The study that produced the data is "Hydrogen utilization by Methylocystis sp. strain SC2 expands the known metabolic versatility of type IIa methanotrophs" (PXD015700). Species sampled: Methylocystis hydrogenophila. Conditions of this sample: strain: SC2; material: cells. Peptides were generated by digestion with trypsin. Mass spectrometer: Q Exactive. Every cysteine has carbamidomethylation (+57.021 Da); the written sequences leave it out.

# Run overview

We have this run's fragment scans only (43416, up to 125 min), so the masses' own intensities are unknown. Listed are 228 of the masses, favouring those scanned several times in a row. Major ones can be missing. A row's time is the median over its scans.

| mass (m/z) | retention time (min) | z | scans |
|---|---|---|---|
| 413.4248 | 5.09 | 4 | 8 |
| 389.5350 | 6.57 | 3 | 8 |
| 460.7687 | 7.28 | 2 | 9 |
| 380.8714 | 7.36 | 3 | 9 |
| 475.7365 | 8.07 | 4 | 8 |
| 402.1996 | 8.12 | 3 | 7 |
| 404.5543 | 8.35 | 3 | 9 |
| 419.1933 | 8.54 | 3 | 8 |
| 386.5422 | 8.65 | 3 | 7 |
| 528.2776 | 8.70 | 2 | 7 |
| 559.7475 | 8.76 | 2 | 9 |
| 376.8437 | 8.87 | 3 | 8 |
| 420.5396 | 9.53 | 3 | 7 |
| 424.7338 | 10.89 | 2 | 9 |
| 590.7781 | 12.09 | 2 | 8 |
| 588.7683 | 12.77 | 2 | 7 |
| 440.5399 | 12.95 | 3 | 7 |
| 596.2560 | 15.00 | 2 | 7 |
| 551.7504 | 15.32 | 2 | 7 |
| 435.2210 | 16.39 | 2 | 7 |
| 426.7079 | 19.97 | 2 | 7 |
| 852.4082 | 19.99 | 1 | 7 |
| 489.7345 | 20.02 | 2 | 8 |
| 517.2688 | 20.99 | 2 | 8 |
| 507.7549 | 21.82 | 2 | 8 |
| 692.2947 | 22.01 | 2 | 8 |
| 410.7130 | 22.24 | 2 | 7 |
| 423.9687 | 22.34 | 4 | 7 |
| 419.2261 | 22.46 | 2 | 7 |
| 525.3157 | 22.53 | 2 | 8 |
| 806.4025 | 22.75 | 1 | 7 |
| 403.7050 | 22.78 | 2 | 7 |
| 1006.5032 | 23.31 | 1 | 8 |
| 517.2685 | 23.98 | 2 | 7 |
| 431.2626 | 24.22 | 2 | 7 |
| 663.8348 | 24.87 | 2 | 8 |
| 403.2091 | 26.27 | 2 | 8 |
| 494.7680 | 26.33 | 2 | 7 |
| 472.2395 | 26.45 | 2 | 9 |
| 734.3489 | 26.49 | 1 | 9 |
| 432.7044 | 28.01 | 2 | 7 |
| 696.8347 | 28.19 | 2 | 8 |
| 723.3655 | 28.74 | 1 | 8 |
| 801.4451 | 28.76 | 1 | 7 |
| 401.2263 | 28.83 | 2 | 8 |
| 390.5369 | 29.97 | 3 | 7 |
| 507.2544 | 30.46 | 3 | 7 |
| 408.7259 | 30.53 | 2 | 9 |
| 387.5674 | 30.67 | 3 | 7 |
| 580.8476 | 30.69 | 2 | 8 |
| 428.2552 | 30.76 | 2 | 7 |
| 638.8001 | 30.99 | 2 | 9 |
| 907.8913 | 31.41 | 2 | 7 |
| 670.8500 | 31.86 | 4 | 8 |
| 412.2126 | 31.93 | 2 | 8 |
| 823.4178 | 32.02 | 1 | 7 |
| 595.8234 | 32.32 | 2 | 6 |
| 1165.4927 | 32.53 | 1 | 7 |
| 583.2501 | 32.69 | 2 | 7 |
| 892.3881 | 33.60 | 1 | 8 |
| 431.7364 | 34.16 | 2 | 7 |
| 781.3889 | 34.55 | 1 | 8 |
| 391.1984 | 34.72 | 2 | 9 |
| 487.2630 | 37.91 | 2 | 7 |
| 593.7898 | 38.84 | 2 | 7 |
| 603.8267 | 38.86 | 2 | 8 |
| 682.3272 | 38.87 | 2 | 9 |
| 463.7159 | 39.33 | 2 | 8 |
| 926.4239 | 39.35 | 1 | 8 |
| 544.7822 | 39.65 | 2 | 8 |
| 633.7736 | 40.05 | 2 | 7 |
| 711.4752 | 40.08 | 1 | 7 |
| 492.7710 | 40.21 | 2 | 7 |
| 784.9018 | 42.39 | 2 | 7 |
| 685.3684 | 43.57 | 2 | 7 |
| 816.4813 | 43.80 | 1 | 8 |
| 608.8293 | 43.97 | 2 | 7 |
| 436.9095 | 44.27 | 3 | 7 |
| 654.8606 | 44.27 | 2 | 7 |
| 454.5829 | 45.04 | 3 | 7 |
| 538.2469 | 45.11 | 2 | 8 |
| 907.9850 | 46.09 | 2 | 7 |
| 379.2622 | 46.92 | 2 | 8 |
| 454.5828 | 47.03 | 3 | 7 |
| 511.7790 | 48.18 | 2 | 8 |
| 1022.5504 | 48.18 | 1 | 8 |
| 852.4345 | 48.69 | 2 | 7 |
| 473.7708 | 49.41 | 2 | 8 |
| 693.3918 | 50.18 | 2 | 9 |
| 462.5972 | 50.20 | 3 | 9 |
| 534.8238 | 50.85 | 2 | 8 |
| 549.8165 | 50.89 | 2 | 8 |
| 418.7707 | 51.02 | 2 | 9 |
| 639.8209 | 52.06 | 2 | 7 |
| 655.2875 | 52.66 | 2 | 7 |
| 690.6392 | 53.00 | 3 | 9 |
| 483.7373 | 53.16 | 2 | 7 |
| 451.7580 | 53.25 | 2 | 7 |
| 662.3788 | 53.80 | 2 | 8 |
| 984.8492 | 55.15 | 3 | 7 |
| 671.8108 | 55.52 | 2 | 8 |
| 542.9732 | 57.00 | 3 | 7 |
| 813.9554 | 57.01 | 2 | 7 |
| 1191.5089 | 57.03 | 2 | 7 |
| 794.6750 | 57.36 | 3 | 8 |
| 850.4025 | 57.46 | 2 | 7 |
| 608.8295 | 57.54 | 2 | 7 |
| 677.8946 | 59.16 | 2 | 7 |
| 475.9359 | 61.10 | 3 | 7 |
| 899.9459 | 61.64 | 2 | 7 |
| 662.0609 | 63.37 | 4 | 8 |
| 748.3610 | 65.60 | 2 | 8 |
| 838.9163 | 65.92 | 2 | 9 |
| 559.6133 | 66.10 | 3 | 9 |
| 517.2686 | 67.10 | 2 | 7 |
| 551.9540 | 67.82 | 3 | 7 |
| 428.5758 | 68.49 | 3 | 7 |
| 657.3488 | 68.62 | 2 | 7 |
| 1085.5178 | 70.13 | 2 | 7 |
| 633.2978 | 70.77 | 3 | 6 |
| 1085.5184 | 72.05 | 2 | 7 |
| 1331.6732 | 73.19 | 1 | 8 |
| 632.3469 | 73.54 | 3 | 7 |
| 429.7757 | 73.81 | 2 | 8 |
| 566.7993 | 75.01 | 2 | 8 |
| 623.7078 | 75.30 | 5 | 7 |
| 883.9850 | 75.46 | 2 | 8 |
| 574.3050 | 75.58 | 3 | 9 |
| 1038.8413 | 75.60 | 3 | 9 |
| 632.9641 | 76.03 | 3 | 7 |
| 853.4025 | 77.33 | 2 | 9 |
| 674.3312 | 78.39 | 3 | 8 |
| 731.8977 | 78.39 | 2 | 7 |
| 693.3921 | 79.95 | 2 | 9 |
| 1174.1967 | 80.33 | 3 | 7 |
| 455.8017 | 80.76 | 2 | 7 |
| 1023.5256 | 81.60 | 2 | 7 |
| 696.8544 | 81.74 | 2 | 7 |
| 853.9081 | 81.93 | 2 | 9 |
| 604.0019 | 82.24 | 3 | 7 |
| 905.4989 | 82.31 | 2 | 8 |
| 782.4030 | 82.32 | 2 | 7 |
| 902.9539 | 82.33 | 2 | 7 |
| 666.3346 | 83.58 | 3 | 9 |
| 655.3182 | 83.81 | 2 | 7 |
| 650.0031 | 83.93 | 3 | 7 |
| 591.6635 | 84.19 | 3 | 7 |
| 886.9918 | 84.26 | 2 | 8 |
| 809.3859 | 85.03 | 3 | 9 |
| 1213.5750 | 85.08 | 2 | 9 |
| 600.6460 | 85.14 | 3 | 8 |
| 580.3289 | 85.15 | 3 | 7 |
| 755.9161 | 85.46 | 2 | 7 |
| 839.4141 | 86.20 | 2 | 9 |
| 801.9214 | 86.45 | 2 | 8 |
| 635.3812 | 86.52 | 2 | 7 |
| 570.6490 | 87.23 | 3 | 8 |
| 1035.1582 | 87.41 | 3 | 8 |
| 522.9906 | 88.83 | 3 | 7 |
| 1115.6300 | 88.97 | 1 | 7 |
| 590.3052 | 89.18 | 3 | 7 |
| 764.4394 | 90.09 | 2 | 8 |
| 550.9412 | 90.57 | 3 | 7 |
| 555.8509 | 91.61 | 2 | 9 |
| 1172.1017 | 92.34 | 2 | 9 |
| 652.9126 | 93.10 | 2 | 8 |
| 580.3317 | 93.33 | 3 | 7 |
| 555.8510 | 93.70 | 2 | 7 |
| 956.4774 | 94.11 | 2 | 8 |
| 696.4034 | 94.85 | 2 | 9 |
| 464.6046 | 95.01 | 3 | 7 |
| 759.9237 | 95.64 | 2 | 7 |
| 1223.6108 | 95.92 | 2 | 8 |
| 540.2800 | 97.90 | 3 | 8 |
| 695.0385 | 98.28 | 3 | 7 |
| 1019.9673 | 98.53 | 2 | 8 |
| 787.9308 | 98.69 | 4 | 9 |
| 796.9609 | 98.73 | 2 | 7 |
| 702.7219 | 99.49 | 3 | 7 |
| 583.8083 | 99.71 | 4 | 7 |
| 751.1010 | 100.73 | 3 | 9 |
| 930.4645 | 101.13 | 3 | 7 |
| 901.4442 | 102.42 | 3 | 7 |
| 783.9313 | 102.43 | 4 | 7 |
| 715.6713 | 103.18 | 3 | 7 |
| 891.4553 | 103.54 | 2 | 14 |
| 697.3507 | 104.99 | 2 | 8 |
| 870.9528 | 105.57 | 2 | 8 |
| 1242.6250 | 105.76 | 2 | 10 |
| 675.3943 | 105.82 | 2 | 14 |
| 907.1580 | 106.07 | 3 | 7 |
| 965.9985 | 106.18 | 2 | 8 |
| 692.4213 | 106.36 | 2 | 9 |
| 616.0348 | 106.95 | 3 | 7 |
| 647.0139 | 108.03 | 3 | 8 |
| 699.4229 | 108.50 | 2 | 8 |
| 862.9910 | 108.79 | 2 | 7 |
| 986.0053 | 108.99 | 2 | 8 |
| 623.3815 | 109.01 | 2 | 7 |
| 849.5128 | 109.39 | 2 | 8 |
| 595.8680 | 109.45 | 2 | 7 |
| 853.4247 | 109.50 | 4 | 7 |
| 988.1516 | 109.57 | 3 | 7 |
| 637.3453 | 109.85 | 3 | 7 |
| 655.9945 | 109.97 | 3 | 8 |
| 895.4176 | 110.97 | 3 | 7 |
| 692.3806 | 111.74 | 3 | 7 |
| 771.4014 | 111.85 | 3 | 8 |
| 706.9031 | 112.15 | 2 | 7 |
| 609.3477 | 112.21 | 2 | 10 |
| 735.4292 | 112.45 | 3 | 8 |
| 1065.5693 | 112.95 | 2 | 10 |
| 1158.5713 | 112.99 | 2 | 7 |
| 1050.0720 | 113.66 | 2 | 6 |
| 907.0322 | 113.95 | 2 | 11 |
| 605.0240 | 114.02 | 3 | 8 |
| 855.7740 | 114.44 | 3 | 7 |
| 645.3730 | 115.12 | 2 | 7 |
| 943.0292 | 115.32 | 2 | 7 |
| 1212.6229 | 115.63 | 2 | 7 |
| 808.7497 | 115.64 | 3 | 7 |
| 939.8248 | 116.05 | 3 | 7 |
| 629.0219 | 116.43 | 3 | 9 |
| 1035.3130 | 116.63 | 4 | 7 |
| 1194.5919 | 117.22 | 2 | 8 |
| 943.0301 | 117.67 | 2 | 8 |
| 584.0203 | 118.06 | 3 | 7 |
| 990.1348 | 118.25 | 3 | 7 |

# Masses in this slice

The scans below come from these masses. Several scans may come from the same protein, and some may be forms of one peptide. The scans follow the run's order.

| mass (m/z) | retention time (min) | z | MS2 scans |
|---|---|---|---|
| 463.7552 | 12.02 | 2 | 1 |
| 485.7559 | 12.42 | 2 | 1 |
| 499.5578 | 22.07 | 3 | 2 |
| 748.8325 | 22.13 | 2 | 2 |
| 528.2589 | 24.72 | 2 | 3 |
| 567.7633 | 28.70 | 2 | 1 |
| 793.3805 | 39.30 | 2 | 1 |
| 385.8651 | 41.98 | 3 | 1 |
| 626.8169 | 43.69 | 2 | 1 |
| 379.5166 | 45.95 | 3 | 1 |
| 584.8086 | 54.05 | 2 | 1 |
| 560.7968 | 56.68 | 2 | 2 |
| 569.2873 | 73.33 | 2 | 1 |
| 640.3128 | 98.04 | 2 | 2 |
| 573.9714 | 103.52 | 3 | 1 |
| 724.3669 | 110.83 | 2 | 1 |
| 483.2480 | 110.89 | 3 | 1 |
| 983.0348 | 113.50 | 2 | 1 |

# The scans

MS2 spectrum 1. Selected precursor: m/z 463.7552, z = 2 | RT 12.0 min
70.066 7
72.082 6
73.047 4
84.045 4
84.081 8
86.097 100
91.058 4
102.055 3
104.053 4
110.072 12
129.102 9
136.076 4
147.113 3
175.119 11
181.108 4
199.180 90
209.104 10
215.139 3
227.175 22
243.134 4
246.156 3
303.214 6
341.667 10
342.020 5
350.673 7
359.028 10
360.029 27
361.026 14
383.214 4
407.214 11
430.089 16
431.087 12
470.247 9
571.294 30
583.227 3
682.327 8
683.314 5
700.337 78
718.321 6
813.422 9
Peak labels:
  84.045 immonium E-H2O
  86.097 immonium L/I
  102.055 immonium E
  110.072 immonium H
  175.119 y1
  181.108 internal-HA-CO
  199.180 a2
  209.104 internal-HA
  215.139 internal-IE-CO
  227.175 b2
  243.134 internal-IE
  246.156 y2
  341.667 y6-H2O²⁺
  350.673 y6²⁺
  383.214 y3
  407.214 y7²⁺
  470.247 y4
  571.294 y5
  682.327 y6-H2O
  683.314 y6-NH3
  700.337 y6
  813.422 y7
Possible peptides:
* LIETSHAR, 99%

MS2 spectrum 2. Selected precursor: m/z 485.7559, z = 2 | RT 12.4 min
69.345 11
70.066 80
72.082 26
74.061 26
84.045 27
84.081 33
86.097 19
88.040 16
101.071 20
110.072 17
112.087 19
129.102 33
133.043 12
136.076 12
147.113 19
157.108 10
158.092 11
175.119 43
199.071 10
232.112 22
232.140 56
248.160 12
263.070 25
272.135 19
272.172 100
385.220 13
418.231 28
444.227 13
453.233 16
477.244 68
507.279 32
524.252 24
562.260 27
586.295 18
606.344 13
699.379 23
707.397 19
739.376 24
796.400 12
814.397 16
Peak labels:
  70.066 immonium P
  84.045 immonium E-H2O
  86.097 immonium L/I
  88.040 immonium D
  101.071 immonium Q
  112.087 immonium R-NH3
  157.108 y1-H2O
  158.092 y1-NH3
  175.119 y1
  232.140 y2
  272.135 b2
  385.220 b3
  477.244 precursor-NH3²⁺
  586.295 y5
  699.379 y6
  739.376 b6
  796.400 b7
  814.397 y7
Possible peptides:
* RDLPQEGR, 99%

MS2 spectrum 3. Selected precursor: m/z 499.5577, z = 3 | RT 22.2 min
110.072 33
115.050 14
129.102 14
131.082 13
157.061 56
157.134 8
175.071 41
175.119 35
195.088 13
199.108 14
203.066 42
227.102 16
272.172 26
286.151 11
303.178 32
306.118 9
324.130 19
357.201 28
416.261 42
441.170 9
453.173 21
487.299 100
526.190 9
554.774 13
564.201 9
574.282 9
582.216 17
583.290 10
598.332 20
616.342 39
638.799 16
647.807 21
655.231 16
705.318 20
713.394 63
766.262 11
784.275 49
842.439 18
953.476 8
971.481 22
Peak labels:
  110.072 immonium H
  175.071 a2
  175.119 y1
  195.088 internal-GH
  199.108 internal-EP-CO
  203.066 b2
  227.102 internal-EP
  286.151 y2-NH3
  303.178 y2
  306.118 internal-EGH-H2O
  324.130 internal-EGH
  357.201 y6²⁺
  416.261 y3
  441.170 b8²⁺
  453.173 internal-EGHE
  487.299 y4
  526.190 b5
  554.774 y9²⁺
  574.282 y10-H2O²⁺
  598.332 y5-H2O
  616.342 y5
  638.799 y11-H2O²⁺
  647.807 y11²⁺
  655.231 b6
  705.318 y12²⁺
  713.394 y6
  766.262 b7-H2O
  784.275 b7
  842.439 y7
  953.476 y8-H2O
  971.481 y8
Possible peptides:
* SDEGHEEPEALQR, 99%

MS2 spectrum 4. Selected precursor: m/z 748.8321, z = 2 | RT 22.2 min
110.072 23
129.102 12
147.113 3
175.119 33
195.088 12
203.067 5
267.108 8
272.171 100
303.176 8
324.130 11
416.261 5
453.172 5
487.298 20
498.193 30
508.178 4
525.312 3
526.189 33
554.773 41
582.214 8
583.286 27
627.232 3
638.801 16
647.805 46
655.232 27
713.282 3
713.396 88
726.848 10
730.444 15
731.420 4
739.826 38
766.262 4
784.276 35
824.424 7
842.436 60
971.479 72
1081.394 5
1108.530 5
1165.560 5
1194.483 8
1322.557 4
The same neutral mass as scan 3, in a different charge state and at about the same time. Recurring here: that scan's y2, y3, y4, y6, y7, y8, y9²⁺ and y11²⁺.
Peak labels:
  110.072 immonium H
  175.119 y1
  195.088 internal-GH
  203.067 b2
  267.108 internal-HE
  303.176 y2
  324.130 internal-EGH
  416.261 y3
  453.172 internal-EGHE
  487.298 y4
  498.193 a5
  508.178 b5-H2O
  526.189 b5
  554.773 y9²⁺
  583.286 y10²⁺
  638.801 y11-H2O²⁺
  647.805 y11²⁺
  655.232 b6
  713.396 y6
  739.826 precursor-H2O²⁺
  766.262 b7-H2O
  784.276 b7
  824.424 y7-H2O
  842.436 y7
  971.479 y8
  1081.394 b10
  1108.530 y9
  1165.560 y10
  1194.483 b11
  1322.557 b12
Possible peptides:
* SDEGHEEPEALQR, 99%

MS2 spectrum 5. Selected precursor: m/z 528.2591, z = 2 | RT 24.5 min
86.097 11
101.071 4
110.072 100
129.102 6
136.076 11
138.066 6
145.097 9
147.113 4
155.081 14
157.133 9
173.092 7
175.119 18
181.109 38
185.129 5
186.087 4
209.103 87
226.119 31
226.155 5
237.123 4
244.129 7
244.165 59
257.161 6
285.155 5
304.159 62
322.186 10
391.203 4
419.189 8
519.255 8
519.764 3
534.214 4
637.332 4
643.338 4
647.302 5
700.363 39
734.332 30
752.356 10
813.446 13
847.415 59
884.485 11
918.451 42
Peak labels:
  86.097 immonium L/I
  110.072 immonium H
  157.133 internal-AL-CO
  175.119 y1
  181.109 a2
  185.129 internal-AL
  209.103 b2
  304.159 y2
  322.186 b3
  391.203 b4-H2O
  419.189 y3
  519.255 precursor-H2O²⁺
  534.214 y4
  637.332 b6
  647.302 y5
  734.332 y6
  752.356 b7
  847.415 y7
  918.451 y8
Possible peptides:
* HALSLDDER, 99%

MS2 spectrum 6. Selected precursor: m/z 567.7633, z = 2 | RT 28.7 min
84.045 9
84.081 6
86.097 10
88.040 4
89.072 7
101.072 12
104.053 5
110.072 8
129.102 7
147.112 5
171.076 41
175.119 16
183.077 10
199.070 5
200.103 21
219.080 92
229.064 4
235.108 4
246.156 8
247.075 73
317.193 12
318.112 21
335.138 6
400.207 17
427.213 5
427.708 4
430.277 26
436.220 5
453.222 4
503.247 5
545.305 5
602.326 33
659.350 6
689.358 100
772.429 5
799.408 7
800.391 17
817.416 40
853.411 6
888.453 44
Peak labels:
  84.045 immonium Q-NH3
  86.097 immonium L/I
  88.040 a1
  101.072 immonium Q
  104.053 immonium M
  175.119 y1
  200.103 internal-AQ
  219.080 a2
  229.064 b2-H2O
  246.156 y2
  247.075 b2
  317.193 y3
  318.112 b3
  400.207 y8-H2O²⁺
  430.277 y4
  436.220 y9-NH3²⁺
  545.305 y5
  602.326 y6
  689.358 y7
  799.408 y8-H2O
  800.391 y8-NH3
  817.416 y8
  888.453 y9
Possible peptides:
* DMAQSGDLAAR, 99%

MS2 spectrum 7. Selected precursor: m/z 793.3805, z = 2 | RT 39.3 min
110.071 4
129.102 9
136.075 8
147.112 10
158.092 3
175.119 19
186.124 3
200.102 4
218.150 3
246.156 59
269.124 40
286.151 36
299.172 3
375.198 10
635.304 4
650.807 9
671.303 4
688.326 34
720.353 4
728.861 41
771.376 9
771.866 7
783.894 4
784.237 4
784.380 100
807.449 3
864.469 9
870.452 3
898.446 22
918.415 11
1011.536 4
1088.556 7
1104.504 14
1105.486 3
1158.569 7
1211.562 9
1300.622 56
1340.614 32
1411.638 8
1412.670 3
Peak labels:
  158.092 y1-NH3
  175.119 y1
  246.156 y2
  269.124 b2-NH3
  286.151 b2
  375.198 y3
  650.807 y11²⁺
  671.303 y6-NH3
  688.326 y6
  720.353 y12-NH3²⁺
  728.861 y12²⁺
  784.380 precursor-H2O²⁺
  870.452 a7
  898.446 b7
  918.415 y8
  1104.504 y9
  1211.562 b10
  1300.622 y11
  1340.614 b11
  1411.638 b12
Possible peptides:
* ERPVWTEPSEEAR, 99%

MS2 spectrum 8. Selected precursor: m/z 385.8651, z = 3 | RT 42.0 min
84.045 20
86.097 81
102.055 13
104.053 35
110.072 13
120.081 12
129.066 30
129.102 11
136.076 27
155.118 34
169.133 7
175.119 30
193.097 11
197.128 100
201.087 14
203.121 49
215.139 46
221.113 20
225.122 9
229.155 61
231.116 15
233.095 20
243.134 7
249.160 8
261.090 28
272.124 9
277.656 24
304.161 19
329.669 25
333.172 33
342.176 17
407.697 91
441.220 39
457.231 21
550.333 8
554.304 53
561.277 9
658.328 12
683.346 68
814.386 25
Peak labels:
  84.045 immonium E-H2O
  86.097 immonium L/I
  102.055 a1
  104.053 immonium M
  110.072 immonium H
  175.119 y1
  203.121 internal-VM-CO
  215.139 a2
  221.113 y3²⁺
  225.122 b2-H2O
  231.116 internal-VM
  233.095 internal-ME-CO
  243.134 b2
  261.090 internal-ME
  277.656 y4²⁺
  304.161 y2
  333.172 y5-H2O²⁺
  342.176 y5²⁺
  407.697 y6²⁺
  441.220 y3
  457.231 y7²⁺
  554.304 y4
  683.346 y5
  814.386 y6
Possible peptides:
* EIVMELHER, 99%

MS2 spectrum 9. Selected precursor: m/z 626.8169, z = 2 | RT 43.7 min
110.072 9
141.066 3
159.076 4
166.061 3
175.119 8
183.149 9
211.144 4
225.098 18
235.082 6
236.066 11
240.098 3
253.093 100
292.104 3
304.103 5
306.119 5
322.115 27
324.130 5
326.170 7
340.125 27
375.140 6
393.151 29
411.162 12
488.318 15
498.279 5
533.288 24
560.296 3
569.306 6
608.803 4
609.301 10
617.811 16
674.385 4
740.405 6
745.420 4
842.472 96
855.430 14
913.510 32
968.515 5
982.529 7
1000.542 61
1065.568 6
Peak labels:
  110.072 immonium H
  159.076 a2
  175.119 y1
  498.279 y4
  533.288 y9²⁺
  617.811 precursor-NH3²⁺
  740.405 y6
  855.430 y7
  968.515 y8
  1065.568 y9
Possible peptides:
* GEPLDLESHVR picked at isotope +1, 85%

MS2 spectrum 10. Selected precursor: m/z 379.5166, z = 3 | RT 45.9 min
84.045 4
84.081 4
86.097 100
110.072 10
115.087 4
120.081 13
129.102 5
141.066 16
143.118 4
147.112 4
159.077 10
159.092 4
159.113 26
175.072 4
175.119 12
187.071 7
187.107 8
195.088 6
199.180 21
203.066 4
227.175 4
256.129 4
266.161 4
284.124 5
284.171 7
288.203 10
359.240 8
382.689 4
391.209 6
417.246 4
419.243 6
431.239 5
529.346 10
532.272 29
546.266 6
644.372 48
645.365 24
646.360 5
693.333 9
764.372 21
Peak labels:
  84.081 immonium K-NH3
  110.072 immonium H
  120.081 immonium F
  129.102 y1-H2O
  147.112 y1
  159.077 a2
  187.071 b2
  266.161 y2-H2O
  284.171 y2
  382.689 y6²⁺
  431.239 y3
  546.266 y4
  693.333 y5
  764.372 y6
Possible peptides:
* ADSVAFDFHK, 99%

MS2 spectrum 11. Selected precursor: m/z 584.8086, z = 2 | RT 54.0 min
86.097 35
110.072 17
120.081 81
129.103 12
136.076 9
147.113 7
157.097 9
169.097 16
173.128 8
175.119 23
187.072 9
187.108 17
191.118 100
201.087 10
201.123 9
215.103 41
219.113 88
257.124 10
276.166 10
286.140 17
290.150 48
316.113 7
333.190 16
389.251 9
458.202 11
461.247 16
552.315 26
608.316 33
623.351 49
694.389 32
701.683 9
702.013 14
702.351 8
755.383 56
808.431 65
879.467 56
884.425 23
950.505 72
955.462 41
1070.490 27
Peak labels:
  86.097 immonium L/I
  120.081 immonium F
  136.076 immonium Y
  175.119 y1
  191.118 a2
  219.113 b2
  257.124 internal-AAN
  276.166 y2
  290.150 b3
  389.251 y3
  458.202 b5-NH3
  552.315 y4
  623.351 y5
  694.389 y6
  808.431 y7
  879.467 y8
  950.505 y9
Possible peptides:
* AFAANAAYLTR, 99%
Probably mixed in: VDAEFFQGTR [z=2] - b2 215.103, b3 286.140, y3 333.190, y4 461.247, y5 608.316, y6 755.383, y7 884.425, y8 955.462, y9 1070.490

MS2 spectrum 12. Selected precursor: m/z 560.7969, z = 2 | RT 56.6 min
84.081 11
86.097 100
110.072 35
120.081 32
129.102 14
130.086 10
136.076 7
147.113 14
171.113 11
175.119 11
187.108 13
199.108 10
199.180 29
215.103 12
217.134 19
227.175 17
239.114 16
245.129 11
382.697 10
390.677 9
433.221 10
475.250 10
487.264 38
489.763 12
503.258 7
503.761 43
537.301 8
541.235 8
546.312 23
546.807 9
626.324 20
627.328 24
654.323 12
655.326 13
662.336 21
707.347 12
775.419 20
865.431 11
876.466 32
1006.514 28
Peak labels:
  84.081 immonium K-NH3
  86.097 immonium L/I
  120.081 immonium F
  129.102 y1-H2O
  130.086 y1-NH3
  147.113 y1
  217.134 a2
  245.129 b2
  487.264 y9²⁺
  662.336 y6
  775.419 y7
  876.466 y8
Possible peptides:
* FPTLGETVEK, 99%

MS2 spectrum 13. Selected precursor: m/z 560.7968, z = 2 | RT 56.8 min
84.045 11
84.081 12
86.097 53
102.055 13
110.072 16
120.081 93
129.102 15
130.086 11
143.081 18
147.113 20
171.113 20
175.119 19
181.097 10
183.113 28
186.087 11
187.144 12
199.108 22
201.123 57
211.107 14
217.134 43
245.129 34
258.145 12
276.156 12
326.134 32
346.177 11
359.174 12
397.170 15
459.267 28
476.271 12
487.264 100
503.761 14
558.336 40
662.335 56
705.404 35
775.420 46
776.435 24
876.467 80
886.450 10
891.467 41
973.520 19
The same precursor as scan 12 and at about the same time. The peaks in common include scan 12's b2, y1, y6, y7, y8 and y9²⁺.
Peak labels:
  84.045 immonium E-H2O
  84.081 immonium K-NH3
  86.097 immonium L/I
  102.055 immonium E
  120.081 immonium F
  129.102 y1-H2O
  130.086 y1-NH3
  147.113 y1
  171.113 internal-LG
  181.097 internal-PT-H2O
  183.113 internal-TV-H2O
  199.108 internal-PT
  201.123 internal-TV
  217.134 a2
  245.129 b2
  258.145 y2-H2O
  276.156 y2
  346.177 b3
  476.271 y4
  487.264 y9²⁺
  662.335 y6
  775.420 y7
  876.467 y8
  973.520 y9
Possible peptides:
* FPTLGETVEK, 99%
Probably mixed in: EVDAFVNAVR [z=2] - y1 175.119, y4 459.267, y5 558.336, y6 705.404, y8 891.467

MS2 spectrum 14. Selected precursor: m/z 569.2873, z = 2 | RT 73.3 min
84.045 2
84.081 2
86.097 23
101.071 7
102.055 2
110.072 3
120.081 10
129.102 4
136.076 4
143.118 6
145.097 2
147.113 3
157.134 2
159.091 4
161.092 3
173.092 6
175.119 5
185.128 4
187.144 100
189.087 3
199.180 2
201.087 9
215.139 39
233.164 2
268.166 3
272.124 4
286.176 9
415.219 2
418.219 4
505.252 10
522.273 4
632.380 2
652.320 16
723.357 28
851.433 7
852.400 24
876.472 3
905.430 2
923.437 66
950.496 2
Peak labels:
  84.045 immonium E-H2O
  86.097 immonium L/I
  102.055 immonium E
  120.081 immonium F
  157.134 internal-LA-CO
  159.091 immonium W
  173.092 internal-AE-CO
  175.119 y1
  185.128 internal-LA
  187.144 a2
  201.087 internal-AE
  215.139 b2
  268.166 b3-H2O
  272.124 internal-AEA
  286.176 b3
  415.219 b4
  418.219 y3
  505.252 y4
  652.320 y5
  723.357 y6
  852.400 y7
  905.430 y8-H2O
  923.437 y8
Possible peptides:
* TLAEAFSGWR, 99%

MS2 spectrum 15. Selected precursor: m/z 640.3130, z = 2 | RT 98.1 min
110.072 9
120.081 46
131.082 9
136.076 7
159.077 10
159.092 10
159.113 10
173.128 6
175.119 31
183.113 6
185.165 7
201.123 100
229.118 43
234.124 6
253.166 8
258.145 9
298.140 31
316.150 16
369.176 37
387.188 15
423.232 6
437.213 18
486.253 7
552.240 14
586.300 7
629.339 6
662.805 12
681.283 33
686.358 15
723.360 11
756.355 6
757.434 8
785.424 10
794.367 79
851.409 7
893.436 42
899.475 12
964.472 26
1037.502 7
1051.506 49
Peak labels:
  120.081 immonium F
  131.082 internal-SA-CO
  159.077 internal-SA
  175.119 y1
  201.123 a2
  229.118 b2
  258.145 internal-SAV
  298.140 b3-H2O
  316.150 b3
  369.176 b4-H2O
  387.188 b4
  437.213 y3
  486.253 b5
  552.240 y4
  681.283 y5
  794.367 y6
  893.436 y7
  964.472 y8
  1051.506 y9
Possible peptides:
* DLSAVLEDFDR, 99%

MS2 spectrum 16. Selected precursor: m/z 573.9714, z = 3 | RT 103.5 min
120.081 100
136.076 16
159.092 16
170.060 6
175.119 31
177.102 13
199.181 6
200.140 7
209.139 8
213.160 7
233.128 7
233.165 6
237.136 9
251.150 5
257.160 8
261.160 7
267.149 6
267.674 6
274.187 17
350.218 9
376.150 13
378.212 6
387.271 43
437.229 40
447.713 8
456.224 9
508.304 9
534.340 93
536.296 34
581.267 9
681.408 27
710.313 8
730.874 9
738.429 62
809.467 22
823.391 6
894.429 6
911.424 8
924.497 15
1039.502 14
Peak labels:
  120.081 immonium F
  136.076 immonium Y
  159.092 immonium W
  175.119 y1
  209.139 internal-HV-CO
  213.160 internal-LV
  233.165 internal-FL-CO
  237.136 internal-HV
  251.150 internal-LH
  257.160 y2-NH3
  261.160 internal-FL
  267.674 y4²⁺
  274.187 y2
  350.218 internal-LHV
  376.150 internal-PYD
  387.271 y3
  437.229 b3
  456.224 b7²⁺
  508.304 a4
  534.340 y4
  536.296 b4
  681.408 y5
  738.429 y6
  809.467 y7
  924.497 y8
  1039.502 b9
Possible peptides:
* WLHVPYDAGFFLVR, 99%
Probably mixed in: NILTSVSIALEGEGYR [z=3] - y5 581.267, y6 710.313, y7 823.391, y8 894.429

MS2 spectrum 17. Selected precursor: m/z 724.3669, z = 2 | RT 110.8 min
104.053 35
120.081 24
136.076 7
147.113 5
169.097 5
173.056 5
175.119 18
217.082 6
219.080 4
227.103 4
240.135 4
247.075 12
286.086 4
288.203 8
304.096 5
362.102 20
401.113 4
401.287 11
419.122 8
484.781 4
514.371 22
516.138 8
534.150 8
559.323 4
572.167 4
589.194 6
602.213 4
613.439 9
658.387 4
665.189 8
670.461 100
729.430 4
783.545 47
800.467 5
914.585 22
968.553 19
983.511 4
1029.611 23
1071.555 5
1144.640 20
Peak labels:
  104.053 immonium M
  173.056 b2
  175.119 y1
  219.080 internal-DM-CO
  247.075 internal-DM
  286.086 b3-H2O
  288.203 y2
  304.096 b3
  362.102 internal-DMD
  401.113 b4-H2O
  401.287 y3
  419.122 b4
  514.371 y4
  516.138 b5-H2O
  534.150 b5
  613.439 y5
  665.189 b6
  670.461 y6
  783.545 y7
  914.585 y8
  1029.611 y9
  1144.640 y10
Possible peptides:
* GDMDDMIGVLLIR, 99%

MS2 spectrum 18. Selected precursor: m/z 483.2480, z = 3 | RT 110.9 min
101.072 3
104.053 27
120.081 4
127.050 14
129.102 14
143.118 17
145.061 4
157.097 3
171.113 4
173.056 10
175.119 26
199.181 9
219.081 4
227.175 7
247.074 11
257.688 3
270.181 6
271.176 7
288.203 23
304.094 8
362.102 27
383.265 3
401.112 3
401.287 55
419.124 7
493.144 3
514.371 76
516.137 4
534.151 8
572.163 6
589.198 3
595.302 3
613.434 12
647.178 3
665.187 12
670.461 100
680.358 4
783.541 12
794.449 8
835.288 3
Same neutral mass as scan 17, at another charge and at about the same time. Recurring here: that scan's b6, y1, y2, y3, y4, y5, y6 and y7.
Peak labels:
  104.053 immonium M
  129.102 internal-GV-CO
  143.118 internal-IG-CO
  145.061 a2
  157.097 internal-GV
  171.113 internal-IG
  173.056 b2
  175.119 y1
  199.181 internal-LL-CO
  219.081 internal-DM-CO
  227.175 internal-LL
  247.074 internal-DM
  257.688 y4²⁺
  270.181 internal-IGV
  271.176 y2-NH3
  288.203 y2
  304.094 b3
  362.102 internal-DMD
  383.265 internal-IGVL
  401.112 b4-H2O
  401.287 y3
  419.124 b4
  493.144 internal-MDDM
  514.371 y4
  516.137 b5-H2O
  534.151 b5
  613.434 y5
  647.178 b6-H2O
  665.187 b6
  670.461 y6
  783.541 y7
  835.288 b8
Possible peptides:
* GDMDDMIGVLLIR, 99%

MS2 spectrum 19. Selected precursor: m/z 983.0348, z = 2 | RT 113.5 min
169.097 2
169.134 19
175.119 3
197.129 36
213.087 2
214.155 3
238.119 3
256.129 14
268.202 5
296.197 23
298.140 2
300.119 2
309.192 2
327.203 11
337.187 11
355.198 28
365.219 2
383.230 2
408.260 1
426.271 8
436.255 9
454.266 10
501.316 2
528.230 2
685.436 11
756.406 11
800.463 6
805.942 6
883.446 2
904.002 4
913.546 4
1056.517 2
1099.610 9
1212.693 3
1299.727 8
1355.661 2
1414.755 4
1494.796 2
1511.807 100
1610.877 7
Peak labels:
  169.097 internal-AP
  169.134 internal-PV-CO
  175.119 y1
  197.129 internal-PV
  213.087 internal-PD
  238.119 b3-H2O
  256.129 b3
  296.197 internal-PVV
  300.119 internal-PDS
  327.203 a4
  337.187 b4-H2O
  355.198 b4
  426.271 a5
  436.255 b5-H2O
  454.266 b5
  501.316 y4
  528.230 internal-PDSID
  685.436 y6
  756.406 y14²⁺
  800.463 y7
  805.942 y15²⁺
  904.002 y17²⁺
  913.546 y8
  1099.610 y10
  1212.693 y11
  1299.727 y12
  1414.755 y13
  1511.807 y14
  1610.877 y15
Possible peptides:
* SAPVVPDSIDALDALNVLR, 99%

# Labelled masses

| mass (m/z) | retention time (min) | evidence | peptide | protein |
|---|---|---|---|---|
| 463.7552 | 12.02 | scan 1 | LIETSHAR | HlyC/CorC family transporter (A0ABX6EL00) |
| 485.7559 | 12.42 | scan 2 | RDLPQEGR | Cytochrome D ubiquinol oxidase subunit I (A0A3G8M7G9) |
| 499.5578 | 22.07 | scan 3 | SDEGHEEPEALQR | HlyC/CorC family transporter (A0ABX6EL00) |
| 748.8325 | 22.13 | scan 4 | SDEGHEEPEALQR | HlyC/CorC family transporter (A0ABX6EL00) |
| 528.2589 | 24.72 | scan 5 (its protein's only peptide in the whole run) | HALSLDDER | DUF2235 domain-containing protein (A0ABX6EDI2) (rests on one peptide) |
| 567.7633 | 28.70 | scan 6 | DMAQSGDLAAR | CAP domain-containing protein (A0ABX6EM00) |
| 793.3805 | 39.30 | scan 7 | ERPVWTEPSEEAR | Cytochrome D ubiquinol oxidase subunit I (A0A3G8M7G9) |
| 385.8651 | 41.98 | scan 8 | EIVMELHER | Cytochrome D ubiquinol oxidase subunit I (A0A3G8M7G9) |
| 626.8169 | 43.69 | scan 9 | GEPLDLESHVR picked at isotope +1 | HlyC/CorC family transporter (A0ABX6EL00) |
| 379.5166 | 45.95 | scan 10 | ADSVAFDFHK | Cytochrome D ubiquinol oxidase subunit I (A0A3G8M7G9) |
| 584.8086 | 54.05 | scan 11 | AFAANAAYLTR | Cytochrome D ubiquinol oxidase subunit I (A0A3G8M7G9) |
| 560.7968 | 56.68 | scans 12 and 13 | FPTLGETVEK | HlyC/CorC family transporter (A0ABX6EL00) |
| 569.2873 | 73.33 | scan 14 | TLAEAFSGWR | CAP domain-containing protein (A0ABX6EM00) |
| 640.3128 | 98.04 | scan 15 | DLSAVLEDFDR | Cytochrome D ubiquinol oxidase subunit I (A0A3G8M7G9) |
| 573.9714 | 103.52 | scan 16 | WLHVPYDAGFFLVR | Cytochrome D ubiquinol oxidase subunit I (A0A3G8M7G9) |
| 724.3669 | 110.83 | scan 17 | GDMDDMIGVLLIR | HlyC/CorC family transporter (A0ABX6EL00) |
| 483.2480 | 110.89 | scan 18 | GDMDDMIGVLLIR | HlyC/CorC family transporter (A0ABX6EL00) |
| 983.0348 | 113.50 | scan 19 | SAPVVPDSIDALDALNVLR | HlyC/CorC family transporter (A0ABX6EL00) |

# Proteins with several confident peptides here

- Scans 1, 3, 4, 9, 12, 13, 17, 18 and 19: 6 peptides of HlyC/CorC family transporter (F7D13_08695, A0ABX6EL00, Methylocystis rosea). These scans cover residues 238-245, 251-263, 272-301, 336-348 and 392-401 of its 439 residues.
- Scans 2, 7, 8, 10, 11, 15 and 16: 7 peptides of Cytochrome D ubiquinol oxidase subunit I (EHO51_13775, A0A3G8M7G9, Methylocystis rosea). These scans cover residues 33-45, 50-68, 291-314, 322-332 and 422-430 of its 498 residues.
- Scans 6 and 14: 2 peptides of CAP domain-containing protein (F7D13_13410, A0ABX6EM00, Methylocystis rosea). These scans cover residues 89-99 and 126-135 of its 174 residues.